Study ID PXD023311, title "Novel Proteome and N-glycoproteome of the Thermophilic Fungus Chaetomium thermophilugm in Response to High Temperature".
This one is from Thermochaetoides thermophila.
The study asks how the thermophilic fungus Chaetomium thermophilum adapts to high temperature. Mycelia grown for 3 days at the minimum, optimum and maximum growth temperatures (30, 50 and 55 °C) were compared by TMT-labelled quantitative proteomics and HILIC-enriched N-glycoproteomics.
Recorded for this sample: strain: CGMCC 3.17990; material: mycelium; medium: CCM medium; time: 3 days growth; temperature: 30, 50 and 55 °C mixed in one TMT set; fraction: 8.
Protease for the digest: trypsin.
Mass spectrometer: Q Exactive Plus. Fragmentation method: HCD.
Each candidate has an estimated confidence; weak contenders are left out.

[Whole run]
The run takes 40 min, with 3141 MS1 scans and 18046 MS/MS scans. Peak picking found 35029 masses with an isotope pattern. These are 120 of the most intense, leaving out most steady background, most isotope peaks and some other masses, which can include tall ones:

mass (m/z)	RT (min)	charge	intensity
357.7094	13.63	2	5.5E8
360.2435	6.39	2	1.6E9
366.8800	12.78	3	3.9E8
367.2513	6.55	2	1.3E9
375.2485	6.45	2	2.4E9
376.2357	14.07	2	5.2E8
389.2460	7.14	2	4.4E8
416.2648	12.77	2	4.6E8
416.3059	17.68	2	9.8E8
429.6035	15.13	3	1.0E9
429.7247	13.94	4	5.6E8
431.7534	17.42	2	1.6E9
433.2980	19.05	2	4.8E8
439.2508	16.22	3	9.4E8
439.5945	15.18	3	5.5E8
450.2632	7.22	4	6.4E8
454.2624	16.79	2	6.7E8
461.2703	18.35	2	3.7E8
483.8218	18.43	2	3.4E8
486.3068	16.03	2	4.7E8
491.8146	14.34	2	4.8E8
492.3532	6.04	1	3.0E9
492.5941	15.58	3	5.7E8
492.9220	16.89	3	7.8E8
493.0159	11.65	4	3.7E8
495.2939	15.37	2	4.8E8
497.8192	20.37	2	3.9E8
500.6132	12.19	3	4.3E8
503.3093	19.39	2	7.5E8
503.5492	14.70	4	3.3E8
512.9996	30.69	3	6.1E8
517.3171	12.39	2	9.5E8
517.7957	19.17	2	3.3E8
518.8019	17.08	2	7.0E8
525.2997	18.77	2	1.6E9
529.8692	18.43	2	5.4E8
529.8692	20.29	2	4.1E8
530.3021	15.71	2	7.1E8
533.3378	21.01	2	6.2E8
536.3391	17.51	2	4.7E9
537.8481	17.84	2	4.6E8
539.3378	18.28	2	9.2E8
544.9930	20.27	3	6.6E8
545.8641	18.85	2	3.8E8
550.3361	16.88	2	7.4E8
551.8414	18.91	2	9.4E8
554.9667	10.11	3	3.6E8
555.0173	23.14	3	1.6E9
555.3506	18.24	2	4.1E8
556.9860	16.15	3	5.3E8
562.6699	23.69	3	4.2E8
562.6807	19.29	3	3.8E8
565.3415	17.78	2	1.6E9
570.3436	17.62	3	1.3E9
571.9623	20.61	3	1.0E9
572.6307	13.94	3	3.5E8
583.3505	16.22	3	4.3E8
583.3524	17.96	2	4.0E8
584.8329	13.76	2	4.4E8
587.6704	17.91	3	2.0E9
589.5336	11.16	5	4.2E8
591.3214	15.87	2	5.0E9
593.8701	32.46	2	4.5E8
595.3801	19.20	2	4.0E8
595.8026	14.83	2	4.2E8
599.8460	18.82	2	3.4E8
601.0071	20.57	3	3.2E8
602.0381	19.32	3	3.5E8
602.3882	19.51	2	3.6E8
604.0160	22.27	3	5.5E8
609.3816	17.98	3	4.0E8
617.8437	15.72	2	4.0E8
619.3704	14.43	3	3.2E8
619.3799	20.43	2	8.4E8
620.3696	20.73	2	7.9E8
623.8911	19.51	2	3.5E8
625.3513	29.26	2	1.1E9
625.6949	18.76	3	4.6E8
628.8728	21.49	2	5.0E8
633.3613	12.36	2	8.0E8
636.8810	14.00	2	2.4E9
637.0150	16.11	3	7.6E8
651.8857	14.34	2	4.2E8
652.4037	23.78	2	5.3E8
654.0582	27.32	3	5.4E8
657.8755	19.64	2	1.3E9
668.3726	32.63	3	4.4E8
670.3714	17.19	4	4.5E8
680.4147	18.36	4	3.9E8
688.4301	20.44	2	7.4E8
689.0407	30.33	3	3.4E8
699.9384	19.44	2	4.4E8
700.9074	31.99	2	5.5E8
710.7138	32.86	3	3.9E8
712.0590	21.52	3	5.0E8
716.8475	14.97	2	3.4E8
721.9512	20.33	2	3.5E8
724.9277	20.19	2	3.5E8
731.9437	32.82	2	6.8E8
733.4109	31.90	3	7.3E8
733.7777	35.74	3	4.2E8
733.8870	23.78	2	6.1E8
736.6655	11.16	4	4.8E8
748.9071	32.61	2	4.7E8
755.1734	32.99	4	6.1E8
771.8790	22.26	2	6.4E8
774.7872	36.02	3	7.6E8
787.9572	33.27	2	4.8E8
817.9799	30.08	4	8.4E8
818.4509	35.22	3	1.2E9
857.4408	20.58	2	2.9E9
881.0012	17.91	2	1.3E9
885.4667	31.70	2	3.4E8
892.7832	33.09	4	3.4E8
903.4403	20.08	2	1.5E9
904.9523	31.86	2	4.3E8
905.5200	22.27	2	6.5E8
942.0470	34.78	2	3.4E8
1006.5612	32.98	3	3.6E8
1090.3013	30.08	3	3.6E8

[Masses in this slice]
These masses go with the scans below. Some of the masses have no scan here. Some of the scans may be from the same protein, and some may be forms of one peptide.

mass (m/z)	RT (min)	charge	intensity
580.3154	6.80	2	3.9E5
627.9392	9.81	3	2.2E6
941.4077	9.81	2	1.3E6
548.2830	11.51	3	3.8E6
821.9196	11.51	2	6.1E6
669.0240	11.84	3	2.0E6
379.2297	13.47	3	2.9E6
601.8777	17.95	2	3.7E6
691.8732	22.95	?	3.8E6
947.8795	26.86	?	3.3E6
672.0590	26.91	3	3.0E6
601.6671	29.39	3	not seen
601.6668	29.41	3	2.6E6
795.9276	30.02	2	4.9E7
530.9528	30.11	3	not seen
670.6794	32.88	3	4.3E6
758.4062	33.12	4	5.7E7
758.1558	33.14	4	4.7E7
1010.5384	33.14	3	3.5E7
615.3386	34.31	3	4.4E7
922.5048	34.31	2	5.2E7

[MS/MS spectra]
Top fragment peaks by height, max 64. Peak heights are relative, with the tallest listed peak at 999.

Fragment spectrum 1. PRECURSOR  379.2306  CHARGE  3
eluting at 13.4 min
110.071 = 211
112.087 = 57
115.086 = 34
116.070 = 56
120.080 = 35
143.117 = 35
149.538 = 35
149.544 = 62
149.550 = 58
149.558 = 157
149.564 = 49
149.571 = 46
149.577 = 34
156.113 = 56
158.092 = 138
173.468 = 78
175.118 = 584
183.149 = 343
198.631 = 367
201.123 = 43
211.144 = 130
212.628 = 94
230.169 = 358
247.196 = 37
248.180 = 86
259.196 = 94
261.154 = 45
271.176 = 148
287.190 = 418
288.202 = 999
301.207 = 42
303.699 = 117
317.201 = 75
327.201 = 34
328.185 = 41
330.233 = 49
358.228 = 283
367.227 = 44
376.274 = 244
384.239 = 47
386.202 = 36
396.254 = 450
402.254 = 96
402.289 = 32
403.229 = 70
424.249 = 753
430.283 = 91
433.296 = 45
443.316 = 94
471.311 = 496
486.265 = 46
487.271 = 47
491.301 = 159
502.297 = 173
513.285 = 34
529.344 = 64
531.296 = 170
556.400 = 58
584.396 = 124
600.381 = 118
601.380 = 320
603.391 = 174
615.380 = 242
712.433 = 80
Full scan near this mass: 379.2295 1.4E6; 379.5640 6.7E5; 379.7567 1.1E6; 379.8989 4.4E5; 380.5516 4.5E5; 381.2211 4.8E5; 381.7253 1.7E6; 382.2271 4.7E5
Peak annotations: y1 = 175.118; y2 = 288.202; y3 = 403.229; y4 = 502.297; y5 = 615.380; y6 = 712.433; b1 = 287.190; b2 = 424.249; b2^2 = 212.628; b3^2 = 261.154; b5^2 = 367.227; y1-NH3 = 158.092; y2-NH3 = 271.176; y3-NH3 = 386.202; b5-H2O^2 = 358.228; a1 = 259.196; a2 = 396.254; internal PL-CO = 183.149; internal PL = 211.144; internal LVD = 328.185; imm(H) = 110.071; imm(R-NH3) = 112.087; cleaved tag = 230.169
Rank 1: (tmt)-GHPLVDIR
Confidence: very high
Runners-up: none found

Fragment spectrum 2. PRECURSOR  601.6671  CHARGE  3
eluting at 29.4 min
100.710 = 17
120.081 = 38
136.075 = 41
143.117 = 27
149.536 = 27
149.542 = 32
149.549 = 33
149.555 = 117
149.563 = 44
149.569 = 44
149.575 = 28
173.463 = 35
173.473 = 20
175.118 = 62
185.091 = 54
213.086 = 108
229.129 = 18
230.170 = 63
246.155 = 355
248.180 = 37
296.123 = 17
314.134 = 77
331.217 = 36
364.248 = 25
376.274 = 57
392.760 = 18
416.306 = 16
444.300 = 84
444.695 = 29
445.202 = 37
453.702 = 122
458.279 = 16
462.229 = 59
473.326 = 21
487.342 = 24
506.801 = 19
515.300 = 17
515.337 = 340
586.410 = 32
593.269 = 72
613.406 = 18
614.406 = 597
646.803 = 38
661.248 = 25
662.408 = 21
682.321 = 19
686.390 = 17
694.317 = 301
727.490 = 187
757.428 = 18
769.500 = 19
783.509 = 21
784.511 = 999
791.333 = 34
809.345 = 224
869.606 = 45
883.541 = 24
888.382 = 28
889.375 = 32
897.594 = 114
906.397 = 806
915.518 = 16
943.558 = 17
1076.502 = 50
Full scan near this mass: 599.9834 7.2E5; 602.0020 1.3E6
Peak annotations: y1 = 175.118; y2 = 246.155; y4 = 462.229; y5 = 593.269; y6 = 694.317; y7 = 809.345; y8 = 906.397; y8^2 = 453.702; y10 = 1076.502; b1 = 331.217; b2 = 444.300; b3 = 515.337; b4 = 614.406; b5 = 727.490; b6 = 784.511; b7 = 897.594; y2-NH3 = 229.129; y4-NH3 = 445.202; y7-H2O = 791.333; y8-H2O = 888.382; y8-NH3 = 889.375; y8-H2O^2 = 444.695; a2 = 416.306; a3 = 487.342; a4 = 586.410; a7 = 869.606; internal PD-CO = 185.091; internal PD = 213.086; internal PDT-H2O = 296.123; internal PDT = 314.134; internal PDTMTD = 661.248; cleaved tag = 230.170
Rank 1: (tmt)-TIAVLGIPDTMTDAR
Confidence: very high
Runners-up: none found

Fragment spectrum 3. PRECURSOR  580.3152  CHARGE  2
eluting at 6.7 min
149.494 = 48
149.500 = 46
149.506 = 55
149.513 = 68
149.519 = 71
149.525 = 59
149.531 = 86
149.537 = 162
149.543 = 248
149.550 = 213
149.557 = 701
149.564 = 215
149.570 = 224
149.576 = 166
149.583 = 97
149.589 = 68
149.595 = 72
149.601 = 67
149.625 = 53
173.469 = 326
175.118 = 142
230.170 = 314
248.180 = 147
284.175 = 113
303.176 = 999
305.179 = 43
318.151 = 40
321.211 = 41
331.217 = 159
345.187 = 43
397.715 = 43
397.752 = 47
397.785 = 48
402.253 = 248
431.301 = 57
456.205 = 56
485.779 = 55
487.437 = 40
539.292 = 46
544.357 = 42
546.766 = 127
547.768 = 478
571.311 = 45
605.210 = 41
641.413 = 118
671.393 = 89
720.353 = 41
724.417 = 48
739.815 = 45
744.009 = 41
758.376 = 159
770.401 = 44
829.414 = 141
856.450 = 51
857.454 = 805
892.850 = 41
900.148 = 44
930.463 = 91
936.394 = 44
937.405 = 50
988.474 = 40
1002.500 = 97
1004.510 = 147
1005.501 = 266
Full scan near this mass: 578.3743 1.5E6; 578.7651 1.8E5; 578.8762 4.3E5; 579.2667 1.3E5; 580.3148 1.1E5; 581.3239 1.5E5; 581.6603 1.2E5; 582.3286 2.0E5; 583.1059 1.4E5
Peak annotations: y1 = 175.118; y2 = 303.176; y7 = 758.376; y8 = 829.414; b1 = 331.217; b2 = 402.253; b5 = 671.393; b7 = 857.454; b6-H2O = 724.417; precursor-H2O^2 = 571.311; internal PATAD = 456.205; cleaved tag = 230.170
Rank 1: (tmt)-TAPATADQR
Confidence: moderate
Runners-up: none found

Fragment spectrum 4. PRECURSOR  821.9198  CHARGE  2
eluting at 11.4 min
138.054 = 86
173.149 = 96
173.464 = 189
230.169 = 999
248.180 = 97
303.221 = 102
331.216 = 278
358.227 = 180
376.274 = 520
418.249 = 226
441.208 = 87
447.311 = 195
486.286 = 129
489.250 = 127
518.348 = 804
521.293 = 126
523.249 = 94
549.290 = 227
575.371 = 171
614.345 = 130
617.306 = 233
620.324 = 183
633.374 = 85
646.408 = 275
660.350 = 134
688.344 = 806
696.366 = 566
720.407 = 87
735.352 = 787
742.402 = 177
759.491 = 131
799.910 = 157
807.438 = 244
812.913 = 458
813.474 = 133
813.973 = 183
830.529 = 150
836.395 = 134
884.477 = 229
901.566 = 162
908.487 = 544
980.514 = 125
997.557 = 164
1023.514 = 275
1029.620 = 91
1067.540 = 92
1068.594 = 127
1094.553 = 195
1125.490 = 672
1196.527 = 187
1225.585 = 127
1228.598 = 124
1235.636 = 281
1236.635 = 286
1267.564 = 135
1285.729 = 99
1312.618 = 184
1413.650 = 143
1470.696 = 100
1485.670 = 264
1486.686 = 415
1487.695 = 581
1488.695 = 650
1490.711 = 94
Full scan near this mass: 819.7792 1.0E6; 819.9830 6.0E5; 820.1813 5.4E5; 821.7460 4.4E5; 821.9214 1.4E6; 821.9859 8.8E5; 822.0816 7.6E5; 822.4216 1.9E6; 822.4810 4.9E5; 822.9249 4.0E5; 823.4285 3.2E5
Peak annotations: y1 = 376.274; y2 = 447.311; y3 = 518.348; y4 = 633.374; y5 = 720.407; y6 = 807.438; y7 = 908.487; y8 = 1023.514; y9 = 1094.553; y10 = 1225.585; y11 = 1312.618; b1 = 331.216; b2 = 418.249; b3 = 549.290; b4 = 620.324; b5 = 735.352; b6 = 836.395; b9 = 1125.490; b10 = 1196.527; b11 = 1267.564; a1 = 303.221; a3 = 521.293; precursor-H2O^2 = 812.913; cleaved tag = 230.169
Rank 1: (tmt)-TSMADTSSDAAK(tmt)
Confidence: very high
Runners-up: none found

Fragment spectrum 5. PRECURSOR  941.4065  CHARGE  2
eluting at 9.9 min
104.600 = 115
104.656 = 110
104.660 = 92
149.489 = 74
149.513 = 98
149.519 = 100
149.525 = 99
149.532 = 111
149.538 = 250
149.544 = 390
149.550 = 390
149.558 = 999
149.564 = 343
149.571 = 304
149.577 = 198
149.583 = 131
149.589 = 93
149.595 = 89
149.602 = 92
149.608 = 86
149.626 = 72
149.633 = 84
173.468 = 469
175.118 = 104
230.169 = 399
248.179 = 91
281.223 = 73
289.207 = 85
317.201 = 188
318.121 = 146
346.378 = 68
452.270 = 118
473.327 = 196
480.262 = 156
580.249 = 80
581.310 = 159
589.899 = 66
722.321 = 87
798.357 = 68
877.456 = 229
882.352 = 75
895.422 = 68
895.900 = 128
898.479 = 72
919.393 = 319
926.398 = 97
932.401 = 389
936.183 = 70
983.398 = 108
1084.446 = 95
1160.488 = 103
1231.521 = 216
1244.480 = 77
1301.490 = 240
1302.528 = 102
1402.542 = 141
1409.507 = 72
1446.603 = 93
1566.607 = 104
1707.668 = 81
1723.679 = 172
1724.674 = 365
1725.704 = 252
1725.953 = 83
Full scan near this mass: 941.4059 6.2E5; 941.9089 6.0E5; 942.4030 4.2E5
Peak annotations: y1 = 175.118; y5 = 580.249; y7 = 722.321; y8 = 882.352; y9 = 983.398; y10 = 1084.446; y11 = 1244.480; y12 = 1301.490; y13 = 1402.542; b1 = 317.201; b2 = 480.262; b3 = 581.310; b5 = 798.357; b8 = 1160.488; b9 = 1231.521; b12 = 1446.603; y2-NH3 = 318.121; a1 = 289.207; a2 = 452.270; precursor-H2O^2 = 932.401; cleaved tag = 230.169
Rank 1: (tmt)-SYTGC(cam)TTC(cam)AAGSTC(cam)R
Confidence: very high
Runners-up: none found

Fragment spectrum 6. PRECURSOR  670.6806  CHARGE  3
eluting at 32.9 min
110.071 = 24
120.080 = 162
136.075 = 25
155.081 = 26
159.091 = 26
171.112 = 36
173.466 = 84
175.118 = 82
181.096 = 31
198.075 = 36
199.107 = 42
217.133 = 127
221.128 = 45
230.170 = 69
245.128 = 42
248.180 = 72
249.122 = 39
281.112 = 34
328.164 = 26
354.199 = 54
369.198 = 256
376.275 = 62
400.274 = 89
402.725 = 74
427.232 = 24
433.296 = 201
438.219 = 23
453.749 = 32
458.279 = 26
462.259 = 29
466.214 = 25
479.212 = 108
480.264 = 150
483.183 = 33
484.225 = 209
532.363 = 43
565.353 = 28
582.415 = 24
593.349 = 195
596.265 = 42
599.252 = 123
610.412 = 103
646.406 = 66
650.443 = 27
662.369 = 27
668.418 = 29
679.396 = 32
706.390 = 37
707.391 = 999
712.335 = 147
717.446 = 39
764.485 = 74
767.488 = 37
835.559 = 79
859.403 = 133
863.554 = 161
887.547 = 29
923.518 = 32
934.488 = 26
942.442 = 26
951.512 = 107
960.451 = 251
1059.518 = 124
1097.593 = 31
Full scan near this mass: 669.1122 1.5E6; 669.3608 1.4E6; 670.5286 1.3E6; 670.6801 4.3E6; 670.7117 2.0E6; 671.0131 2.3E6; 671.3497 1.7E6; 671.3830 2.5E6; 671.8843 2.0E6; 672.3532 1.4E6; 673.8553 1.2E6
Peak annotations: y1 = 175.118; y3 = 369.198; y4 = 484.225; y5 = 599.252; y6 = 712.335; y7 = 859.403; y8 = 960.451; y9 = 1059.518; b2 = 480.264; b3 = 593.349; b4 = 707.391; b6 = 951.512; y4-H2O = 466.214; y8-H2O = 942.442; b2-H2O = 462.259; b6-NH3 = 934.488; a3 = 565.353; a4 = 679.396; a6 = 923.518; internal PF-CO = 217.133; internal TF-CO = 221.128; internal PF = 245.128; internal TF = 249.122; imm(H) = 110.071; imm(F) = 120.080; imm(Y) = 136.075; cleaved tag = 230.170
Rank 1: (tmt)-SYINPFVTFLDN(deam)GHR
Confidence: very high
Runners-up: none found

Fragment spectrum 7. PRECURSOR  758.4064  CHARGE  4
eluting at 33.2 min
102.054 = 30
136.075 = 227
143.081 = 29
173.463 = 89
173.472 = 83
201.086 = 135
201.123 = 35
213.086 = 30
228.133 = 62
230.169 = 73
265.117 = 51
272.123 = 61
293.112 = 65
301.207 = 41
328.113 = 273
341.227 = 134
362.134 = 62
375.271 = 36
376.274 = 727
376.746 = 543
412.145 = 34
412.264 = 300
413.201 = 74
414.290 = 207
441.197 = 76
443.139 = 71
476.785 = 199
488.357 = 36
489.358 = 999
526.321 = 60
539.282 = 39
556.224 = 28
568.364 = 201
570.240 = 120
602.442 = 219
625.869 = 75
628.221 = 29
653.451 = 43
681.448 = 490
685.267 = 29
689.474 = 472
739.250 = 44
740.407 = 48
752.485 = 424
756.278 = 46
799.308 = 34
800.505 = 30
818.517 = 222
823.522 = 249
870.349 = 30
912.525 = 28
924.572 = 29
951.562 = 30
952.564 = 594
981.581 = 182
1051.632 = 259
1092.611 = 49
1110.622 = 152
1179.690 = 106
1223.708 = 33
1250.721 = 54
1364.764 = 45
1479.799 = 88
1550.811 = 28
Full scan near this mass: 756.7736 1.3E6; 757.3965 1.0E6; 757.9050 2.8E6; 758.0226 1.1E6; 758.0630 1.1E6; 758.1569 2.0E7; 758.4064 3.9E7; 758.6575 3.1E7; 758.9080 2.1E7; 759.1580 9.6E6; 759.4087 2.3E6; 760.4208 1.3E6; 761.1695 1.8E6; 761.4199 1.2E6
Peak annotations: y1 = 376.274; y2 = 489.358; y3 = 602.442; y4 = 689.474; y5 = 818.517; y6 = 981.581; y7 = 1110.622; y8 = 1223.708; y11 = 1550.811; b1 = 301.207; b2 = 414.290; b4 = 568.364; b5 = 681.448; b6 = 752.485; b7 = 823.522; b8 = 952.564; b9 = 1051.632; b10 = 1179.690; b11 = 1250.721; b12 = 1364.764; b13 = 1479.799; y5-H2O = 800.505; y7-H2O = 1092.611; a5 = 653.451; a8 = 924.572; internal AA = 143.081; internal AE = 201.086; internal SL = 201.123; internal DP = 213.086; internal VQ = 228.133; internal EY-CO = 265.117; internal AAE = 272.123; internal EY = 293.112; internal DPD = 328.113; internal PDDI = 441.197; internal DPDD = 443.139; internal PGLAAE = 539.282; internal PDDIE = 570.240; imm(E) = 102.054; imm(Y) = 136.075; cleaved tag = 230.169
Rank 1: (tmt)-ALPGLAAEVQANDPDDIEYESLLK(tmt) selected as M+1
Confidence: very high
Runners-up: none found

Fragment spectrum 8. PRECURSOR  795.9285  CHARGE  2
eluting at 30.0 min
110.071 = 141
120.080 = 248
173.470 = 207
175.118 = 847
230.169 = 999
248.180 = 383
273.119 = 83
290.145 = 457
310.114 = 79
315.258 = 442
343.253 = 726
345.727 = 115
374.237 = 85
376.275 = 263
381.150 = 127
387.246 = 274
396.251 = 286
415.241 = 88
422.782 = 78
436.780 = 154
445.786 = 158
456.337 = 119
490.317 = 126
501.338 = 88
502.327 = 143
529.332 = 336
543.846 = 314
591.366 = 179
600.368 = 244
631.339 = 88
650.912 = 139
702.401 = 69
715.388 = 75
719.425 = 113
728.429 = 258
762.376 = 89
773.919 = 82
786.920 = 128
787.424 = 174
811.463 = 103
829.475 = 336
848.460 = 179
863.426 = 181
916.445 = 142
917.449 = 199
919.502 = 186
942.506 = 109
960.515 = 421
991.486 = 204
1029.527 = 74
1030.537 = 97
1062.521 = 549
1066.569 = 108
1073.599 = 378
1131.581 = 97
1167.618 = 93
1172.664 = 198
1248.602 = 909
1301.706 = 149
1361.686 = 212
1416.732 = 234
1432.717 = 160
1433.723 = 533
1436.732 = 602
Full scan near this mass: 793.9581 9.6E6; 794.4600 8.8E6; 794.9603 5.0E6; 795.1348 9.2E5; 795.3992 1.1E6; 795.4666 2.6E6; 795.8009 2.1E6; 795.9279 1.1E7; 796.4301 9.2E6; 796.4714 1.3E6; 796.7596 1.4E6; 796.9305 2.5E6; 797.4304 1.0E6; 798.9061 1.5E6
Peak annotations: y1 = 175.118; y2 = 290.145; y5 = 631.339; y6 = 762.376; y7 = 863.426; y8 = 991.486; y9 = 1062.521; y10 = 1248.602; b1 = 343.253; b2 = 529.332; b3 = 600.368; b4 = 728.429; b5 = 829.475; b6 = 960.515; b7 = 1073.599; b8 = 1172.664; b9 = 1301.706; b10 = 1416.732; y2-NH3 = 273.119; b5-H2O = 811.463; b6-H2O = 942.506; a1 = 315.258; a2 = 501.338; precursor-H2O^2 = 786.920; cleaved tag = 230.169; precursor-H2O^2 iso1 = 787.424
Rank 1: (tmt)-LWAQTMLVEDR
Confidence: very high
Runners-up: none found

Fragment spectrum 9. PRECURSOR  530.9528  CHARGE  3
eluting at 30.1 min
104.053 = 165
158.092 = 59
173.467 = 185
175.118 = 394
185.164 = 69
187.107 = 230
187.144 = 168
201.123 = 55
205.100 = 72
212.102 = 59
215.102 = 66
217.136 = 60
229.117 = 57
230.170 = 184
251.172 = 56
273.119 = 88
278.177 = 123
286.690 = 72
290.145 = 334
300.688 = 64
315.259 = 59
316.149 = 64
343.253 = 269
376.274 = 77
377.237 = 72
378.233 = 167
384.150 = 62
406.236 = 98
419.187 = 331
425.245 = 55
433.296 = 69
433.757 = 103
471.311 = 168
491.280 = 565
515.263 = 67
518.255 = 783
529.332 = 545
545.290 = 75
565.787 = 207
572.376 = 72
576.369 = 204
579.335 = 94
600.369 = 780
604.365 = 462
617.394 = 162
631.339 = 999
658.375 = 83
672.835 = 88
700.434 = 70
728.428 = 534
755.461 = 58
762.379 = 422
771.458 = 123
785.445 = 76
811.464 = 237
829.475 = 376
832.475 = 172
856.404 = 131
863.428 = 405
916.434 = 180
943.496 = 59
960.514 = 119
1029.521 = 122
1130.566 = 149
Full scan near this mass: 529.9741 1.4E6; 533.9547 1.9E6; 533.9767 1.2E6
The same neutral mass as scan 8, at another charge and at about the same time. Shared peaks include that scan's b4, b5, b6, y1, y2, y5, y6 and y7.
Peak annotations: y1 = 175.118; y2 = 290.145; y3 = 419.187; y4 = 518.255; y5 = 631.339; y6 = 762.379; y7 = 863.428; b1 = 343.253; b2 = 529.332; b3 = 600.369; b4 = 728.428; b5 = 829.475; b6 = 960.514; y1-NH3 = 158.092; y2-NH3 = 273.119; b5-H2O = 811.464; b6-NH3 = 943.496; a1 = 315.259; a3 = 572.376; a4 = 700.434; internal VE-CO = 201.123; internal VE = 229.117; imm(M) = 104.053; cleaved tag = 230.170
Rank 1: (tmt)-LWAQTMLVEDR
Confidence: very high
Runners-up: none found

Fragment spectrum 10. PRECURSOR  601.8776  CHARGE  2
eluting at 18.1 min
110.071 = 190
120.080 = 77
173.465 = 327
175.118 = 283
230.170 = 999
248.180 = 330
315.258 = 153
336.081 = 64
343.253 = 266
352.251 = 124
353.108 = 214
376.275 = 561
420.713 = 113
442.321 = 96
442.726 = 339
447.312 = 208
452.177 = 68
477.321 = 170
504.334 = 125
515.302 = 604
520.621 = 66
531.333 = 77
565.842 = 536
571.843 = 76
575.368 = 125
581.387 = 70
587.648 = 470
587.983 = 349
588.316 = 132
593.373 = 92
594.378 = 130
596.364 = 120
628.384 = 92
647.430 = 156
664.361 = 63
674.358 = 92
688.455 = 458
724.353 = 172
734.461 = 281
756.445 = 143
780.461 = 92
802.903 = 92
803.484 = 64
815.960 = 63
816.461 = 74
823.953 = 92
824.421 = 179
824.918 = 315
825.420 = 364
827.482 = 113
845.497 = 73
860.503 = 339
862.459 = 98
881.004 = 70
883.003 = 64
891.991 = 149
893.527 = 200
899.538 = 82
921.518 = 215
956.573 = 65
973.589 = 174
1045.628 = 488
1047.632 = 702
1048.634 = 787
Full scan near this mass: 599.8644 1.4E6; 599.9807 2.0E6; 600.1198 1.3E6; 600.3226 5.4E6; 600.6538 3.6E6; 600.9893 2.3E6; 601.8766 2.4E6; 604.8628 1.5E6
Peak annotations: y1 = 376.275; y2 = 447.312; y3 = 575.368; y4 = 688.455; y5 = 803.484; y6 = 860.503; b1 = 343.253; b3 = 515.302; b4 = 628.384; b5 = 756.445; b6 = 827.482; a1 = 315.258; cleaved tag = 230.170
Rank 1: (tmt)-LGDIQAK(tmt)
Confidence: very high
Runners-up: none found

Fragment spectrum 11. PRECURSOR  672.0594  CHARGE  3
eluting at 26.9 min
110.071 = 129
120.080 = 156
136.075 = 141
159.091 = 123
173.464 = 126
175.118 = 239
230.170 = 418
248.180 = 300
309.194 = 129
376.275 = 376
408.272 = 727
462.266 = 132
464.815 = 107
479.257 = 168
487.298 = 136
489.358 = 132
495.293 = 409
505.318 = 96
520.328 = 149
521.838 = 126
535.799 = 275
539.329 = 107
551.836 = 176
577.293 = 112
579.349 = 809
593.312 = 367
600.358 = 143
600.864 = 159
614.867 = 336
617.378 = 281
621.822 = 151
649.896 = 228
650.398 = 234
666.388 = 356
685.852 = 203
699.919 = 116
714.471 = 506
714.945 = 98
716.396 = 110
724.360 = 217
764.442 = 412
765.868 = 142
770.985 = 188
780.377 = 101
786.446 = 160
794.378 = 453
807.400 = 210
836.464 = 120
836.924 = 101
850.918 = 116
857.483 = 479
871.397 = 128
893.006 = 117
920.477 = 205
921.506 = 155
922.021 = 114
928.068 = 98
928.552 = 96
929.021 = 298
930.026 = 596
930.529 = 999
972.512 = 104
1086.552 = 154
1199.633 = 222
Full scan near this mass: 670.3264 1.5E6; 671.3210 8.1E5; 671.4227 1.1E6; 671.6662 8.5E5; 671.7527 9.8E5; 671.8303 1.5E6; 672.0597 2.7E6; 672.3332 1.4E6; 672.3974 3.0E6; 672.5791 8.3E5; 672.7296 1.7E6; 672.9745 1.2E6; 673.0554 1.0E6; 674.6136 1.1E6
Peak annotations: y1 = 175.118; y4 = 487.298; y7 = 786.446; y8 = 857.483; y9 = 972.512; y10 = 1086.552; y11 = 1199.633; y13^2 = 836.464; b3^2 = 408.272; b4^2 = 464.815; b5^2 = 521.838; b6^2 = 579.349; b7^2 = 614.867; b9^2 = 699.919; b10^2 = 764.442; precursor-NH3^3 = 666.388; cleaved tag = 230.170
Rank 1: (tmt)-LK(tmt)DINDALGELQAR
Confidence: very high
Runners-up: none found

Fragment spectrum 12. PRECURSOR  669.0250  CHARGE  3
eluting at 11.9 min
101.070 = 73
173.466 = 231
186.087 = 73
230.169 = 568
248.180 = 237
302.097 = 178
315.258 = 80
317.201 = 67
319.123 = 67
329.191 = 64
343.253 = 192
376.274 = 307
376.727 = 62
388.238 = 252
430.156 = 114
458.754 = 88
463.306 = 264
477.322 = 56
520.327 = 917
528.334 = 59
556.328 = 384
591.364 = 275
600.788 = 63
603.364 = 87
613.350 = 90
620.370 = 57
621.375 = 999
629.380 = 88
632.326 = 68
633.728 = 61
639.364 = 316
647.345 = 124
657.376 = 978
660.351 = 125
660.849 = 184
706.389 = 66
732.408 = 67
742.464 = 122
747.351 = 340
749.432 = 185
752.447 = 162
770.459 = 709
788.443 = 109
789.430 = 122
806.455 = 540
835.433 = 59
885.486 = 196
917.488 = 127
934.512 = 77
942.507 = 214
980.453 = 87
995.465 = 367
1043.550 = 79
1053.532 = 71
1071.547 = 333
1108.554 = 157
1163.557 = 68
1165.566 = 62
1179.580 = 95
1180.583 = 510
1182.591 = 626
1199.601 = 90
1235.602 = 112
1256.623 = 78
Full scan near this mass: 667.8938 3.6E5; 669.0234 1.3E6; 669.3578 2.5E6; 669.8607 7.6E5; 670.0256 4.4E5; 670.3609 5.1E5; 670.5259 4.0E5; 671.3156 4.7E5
Peak annotations: y1 = 376.274; y2 = 463.306; y3 = 520.327; y4 = 621.375; y5 = 749.432; y6 = 806.455; y7 = 934.512; y10 = 1235.602; b1 = 317.201; b2 = 388.238; b4 = 556.328; b5 = 657.376; b6 = 770.459; b7 = 885.486; b8 = 942.507; b9 = 1071.547; b10 = 1199.601; b11 = 1256.623; y4-H2O = 603.364; y5-NH3 = 732.408; y6-H2O = 788.443; y6-NH3 = 789.430; y7-NH3 = 917.488; y7-H2O^2 = 458.754; b5-H2O = 639.364; b6-H2O = 752.447; b9-H2O = 1053.532; a4 = 528.334; a5 = 629.380; a6 = 742.464; a9 = 1043.550; internal QG = 186.087; internal N(deam)GE = 302.097; internal N(deam)GEQ = 430.156; imm(Q) = 101.070; cleaved tag = 230.169
Rank 1: (tmt)-SAPATIN(deam)GEQGQTGSK(tmt)
Confidence: very high
Runners-up: none found

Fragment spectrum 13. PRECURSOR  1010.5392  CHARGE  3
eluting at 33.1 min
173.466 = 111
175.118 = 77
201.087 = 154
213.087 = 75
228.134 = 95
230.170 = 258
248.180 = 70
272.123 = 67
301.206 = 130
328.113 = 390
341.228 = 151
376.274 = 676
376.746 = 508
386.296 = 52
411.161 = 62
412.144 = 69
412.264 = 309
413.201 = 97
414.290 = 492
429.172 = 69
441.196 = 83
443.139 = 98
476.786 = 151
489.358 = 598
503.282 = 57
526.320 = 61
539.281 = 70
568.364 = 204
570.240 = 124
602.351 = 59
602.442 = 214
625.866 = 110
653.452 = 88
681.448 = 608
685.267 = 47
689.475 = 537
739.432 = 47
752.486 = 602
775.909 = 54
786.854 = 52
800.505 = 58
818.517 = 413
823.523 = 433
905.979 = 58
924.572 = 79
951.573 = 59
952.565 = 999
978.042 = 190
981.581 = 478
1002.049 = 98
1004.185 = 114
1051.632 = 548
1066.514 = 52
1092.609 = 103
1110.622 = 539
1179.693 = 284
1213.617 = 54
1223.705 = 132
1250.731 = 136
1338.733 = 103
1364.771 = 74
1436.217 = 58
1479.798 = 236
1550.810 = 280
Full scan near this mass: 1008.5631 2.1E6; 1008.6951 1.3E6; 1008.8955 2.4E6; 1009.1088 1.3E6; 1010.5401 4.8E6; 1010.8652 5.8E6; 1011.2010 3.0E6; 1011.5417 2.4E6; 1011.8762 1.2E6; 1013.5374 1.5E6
Peak annotations: y1 = 376.274; y2 = 489.358; y3 = 602.442; y4 = 689.475; y5 = 818.517; y6 = 981.581; y7 = 1110.622; y8 = 1223.705; y9 = 1338.733; y11 = 1550.810; y11^2 = 775.909; b1 = 301.206; b2 = 414.290; b4 = 568.364; b5 = 681.448; b6 = 752.486; b7 = 823.523; b8 = 952.565; b9 = 1051.632; b10 = 1179.693; b11 = 1250.731; b12 = 1364.771; b13 = 1479.798; y5-H2O = 800.505; y7-H2O = 1092.609; a2 = 386.296; a5 = 653.452; a8 = 924.572; internal AE = 201.087; internal DP = 213.087; internal VQ = 228.134; internal AAE = 272.123; internal DPD = 328.113; internal QAND = 429.172; internal PDDI = 441.196; internal DPDD = 443.139; internal PGLAAE = 539.281; internal PDDIE = 570.240; cleaved tag = 230.170
Rank 1: (tmt)-ALPGLAAEVQANDPDDIEYESLLK(tmt)
Confidence: very high
Runners-up: none found

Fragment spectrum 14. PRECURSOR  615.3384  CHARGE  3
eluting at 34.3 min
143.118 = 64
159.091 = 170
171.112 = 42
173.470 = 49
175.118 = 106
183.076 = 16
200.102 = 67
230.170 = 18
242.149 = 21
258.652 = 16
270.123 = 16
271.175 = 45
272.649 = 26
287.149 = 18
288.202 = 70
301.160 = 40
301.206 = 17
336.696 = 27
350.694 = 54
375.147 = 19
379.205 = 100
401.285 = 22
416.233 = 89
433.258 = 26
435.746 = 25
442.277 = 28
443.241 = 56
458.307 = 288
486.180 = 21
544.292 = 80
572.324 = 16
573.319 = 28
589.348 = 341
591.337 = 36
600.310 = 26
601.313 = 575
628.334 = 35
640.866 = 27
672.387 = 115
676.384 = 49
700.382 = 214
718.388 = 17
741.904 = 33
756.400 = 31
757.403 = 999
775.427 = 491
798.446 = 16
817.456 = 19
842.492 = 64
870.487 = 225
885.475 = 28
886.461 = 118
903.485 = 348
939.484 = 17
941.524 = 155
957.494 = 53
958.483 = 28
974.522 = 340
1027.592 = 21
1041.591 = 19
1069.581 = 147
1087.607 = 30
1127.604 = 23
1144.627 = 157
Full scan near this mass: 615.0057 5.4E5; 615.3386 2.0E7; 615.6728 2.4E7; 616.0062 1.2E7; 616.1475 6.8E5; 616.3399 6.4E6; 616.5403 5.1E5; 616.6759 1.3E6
Peak annotations: y1 = 175.118; y2 = 288.202; y3 = 401.285; y4 = 458.307; y5 = 589.348; y6 = 775.427; y7 = 903.485; y8 = 974.522; y9 = 1087.607; y10 = 1144.627; b1 = 301.206; b2 = 416.233; b3 = 544.292; b4 = 601.313; b5 = 700.382; b6 = 757.403; b7 = 870.487; b8 = 941.524; b9 = 1069.581; y2-NH3 = 271.175; y5-NH3 = 572.324; y7-NH3 = 886.461; y8-NH3 = 957.494; y10-NH3 = 1127.604; a4 = 573.319; a5 = 672.387; a7 = 842.492; a9 = 1041.591; internal GL-CO = 143.118; internal GL = 171.112; internal AQ = 200.102; internal GLA = 242.149; internal WMG = 375.147; imm(W) = 159.091; cleaved tag = 230.170
Rank 1: (tmt)-ADQGVGLAQWMGILR
Confidence: very high
Runners-up: none found

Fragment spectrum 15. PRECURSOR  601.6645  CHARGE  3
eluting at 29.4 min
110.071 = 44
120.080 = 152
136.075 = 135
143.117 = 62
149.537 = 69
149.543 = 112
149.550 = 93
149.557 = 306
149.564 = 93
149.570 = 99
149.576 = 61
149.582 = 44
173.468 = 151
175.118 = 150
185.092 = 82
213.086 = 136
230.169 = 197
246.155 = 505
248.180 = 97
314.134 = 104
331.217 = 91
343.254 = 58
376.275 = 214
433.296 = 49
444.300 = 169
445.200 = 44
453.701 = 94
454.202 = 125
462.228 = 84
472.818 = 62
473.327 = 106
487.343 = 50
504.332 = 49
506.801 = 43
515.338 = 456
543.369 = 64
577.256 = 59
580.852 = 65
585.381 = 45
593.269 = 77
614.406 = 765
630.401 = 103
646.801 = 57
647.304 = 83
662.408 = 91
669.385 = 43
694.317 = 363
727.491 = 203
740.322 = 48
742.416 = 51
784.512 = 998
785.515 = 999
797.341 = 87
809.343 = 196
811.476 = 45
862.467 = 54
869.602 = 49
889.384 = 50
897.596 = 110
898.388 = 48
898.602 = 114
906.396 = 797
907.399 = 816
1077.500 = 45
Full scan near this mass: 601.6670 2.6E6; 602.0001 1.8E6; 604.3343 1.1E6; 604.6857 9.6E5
Same precursor as scan 2 and at about the same time. Recurring here: scan 2's y1, y2, y4, y5, y6, y7, y8 and y8^2.
Peak annotations: y1 = 175.118; y2 = 246.155; y4 = 462.228; y5 = 593.269; y6 = 694.317; y7 = 809.343; y8 = 906.396; y8^2 = 453.701; b1 = 331.217; b2 = 444.300; b3 = 515.338; b4 = 614.406; b5 = 727.491; b6 = 784.512; b7 = 897.596; y4-NH3 = 445.200; a3 = 487.343; a7 = 869.602; internal PD-CO = 185.092; internal PD = 213.086; internal PDT = 314.134; cleaved tag = 230.169; b6 iso1 = 785.515; b7 iso1 = 898.602; y8 iso1 = 907.399
Rank 1: (tmt)-TIAVLGIPDTMTDAR
Confidence: very high
Runners-up: none found

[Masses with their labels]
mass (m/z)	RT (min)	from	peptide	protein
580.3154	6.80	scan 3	(tmt)-TAPATADQR (uncertain)	GTPase-like protein (G0SEJ4), if the peptide is right
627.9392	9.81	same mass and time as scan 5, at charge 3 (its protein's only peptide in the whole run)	(tmt)-SYTGC(cam)TTC(cam)AAGSTC(cam)R	CBM1 domain-containing protein (G0S3N4) (rests on one peptide)
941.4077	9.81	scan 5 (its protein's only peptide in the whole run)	(tmt)-SYTGC(cam)TTC(cam)AAGSTC(cam)R	CBM1 domain-containing protein (G0S3N4) (rests on one peptide)
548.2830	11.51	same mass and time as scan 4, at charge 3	(tmt)-TSMADTSSDAAK(tmt)	ABC transporter domain-containing protein (G0SA53)
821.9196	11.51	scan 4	(tmt)-TSMADTSSDAAK(tmt)	ABC transporter domain-containing protein (G0SA53)
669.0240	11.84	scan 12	(tmt)-SAPATIN(deam)GEQGQTGSK(tmt)	U4/U6 snRNA-associated-splicing factor PRP24 (G0S9S9)
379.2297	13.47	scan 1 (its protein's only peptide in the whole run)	(tmt)-GHPLVDIR	Peptidyl-prolyl cis-trans isomerase (G0SAE1) (rests on one peptide)
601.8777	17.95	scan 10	(tmt)-LGDIQAK(tmt)	ABC transporter domain-containing protein (G0SA53)
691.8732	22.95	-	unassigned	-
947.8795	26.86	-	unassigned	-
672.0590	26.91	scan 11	(tmt)-LK(tmt)DINDALGELQAR	GTPase-like protein (G0SEJ4)
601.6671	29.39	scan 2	(tmt)-TIAVLGIPDTMTDAR	U4/U6 snRNA-associated-splicing factor PRP24 (G0S9S9)
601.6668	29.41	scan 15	(tmt)-TIAVLGIPDTMTDAR	U4/U6 snRNA-associated-splicing factor PRP24 (G0S9S9)
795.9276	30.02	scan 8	(tmt)-LWAQTMLVEDR	Protein transport protein SEC24 (G0SB06)
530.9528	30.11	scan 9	(tmt)-LWAQTMLVEDR	Protein transport protein SEC24 (G0SB06)
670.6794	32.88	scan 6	(tmt)-SYINPFVTFLDN(deam)GHR	Protein transport protein SEC24 (G0SB06)
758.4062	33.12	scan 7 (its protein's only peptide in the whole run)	(tmt)-ALPGLAAEVQANDPDDIEYESLLK(tmt) selected as M+1	Cofilin (G0RYB2) (rests on one peptide)
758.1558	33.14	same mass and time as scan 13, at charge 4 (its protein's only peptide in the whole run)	(tmt)-ALPGLAAEVQANDPDDIEYESLLK(tmt)	Cofilin (G0RYB2) (rests on one peptide)
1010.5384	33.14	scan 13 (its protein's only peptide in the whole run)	(tmt)-ALPGLAAEVQANDPDDIEYESLLK(tmt)	Cofilin (G0RYB2) (rests on one peptide)
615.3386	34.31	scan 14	(tmt)-ADQGVGLAQWMGILR	Protein transport protein SEC24 (G0SB06)
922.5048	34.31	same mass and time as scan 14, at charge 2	(tmt)-ADQGVGLAQWMGILR	Protein transport protein SEC24 (G0SB06)

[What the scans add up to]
- Scans 2, 12 and 15: 2 peptides of U4/U6 snRNA-associated-splicing factor PRP24 (CTHT_0047040, G0S9S9, Chaetomium thermophilum). These scans cover residues 878-892 and 1024-1039 of its 1069 residues.
- Scans 4 and 10: 2 peptides of ABC transporter domain-containing protein (CTHT_0041040, G0SA53, Chaetomium thermophilum). These scans cover residues 303-314 and 326-332 of its 750 residues.
- Scans 6, 8, 9 and 14: 3 peptides of Protein transport protein SEC24 (CTHT_0048450, G0SB06, Chaetomium thermophilum). These scans cover residues 268-282 and 912-937 of its 942 residues.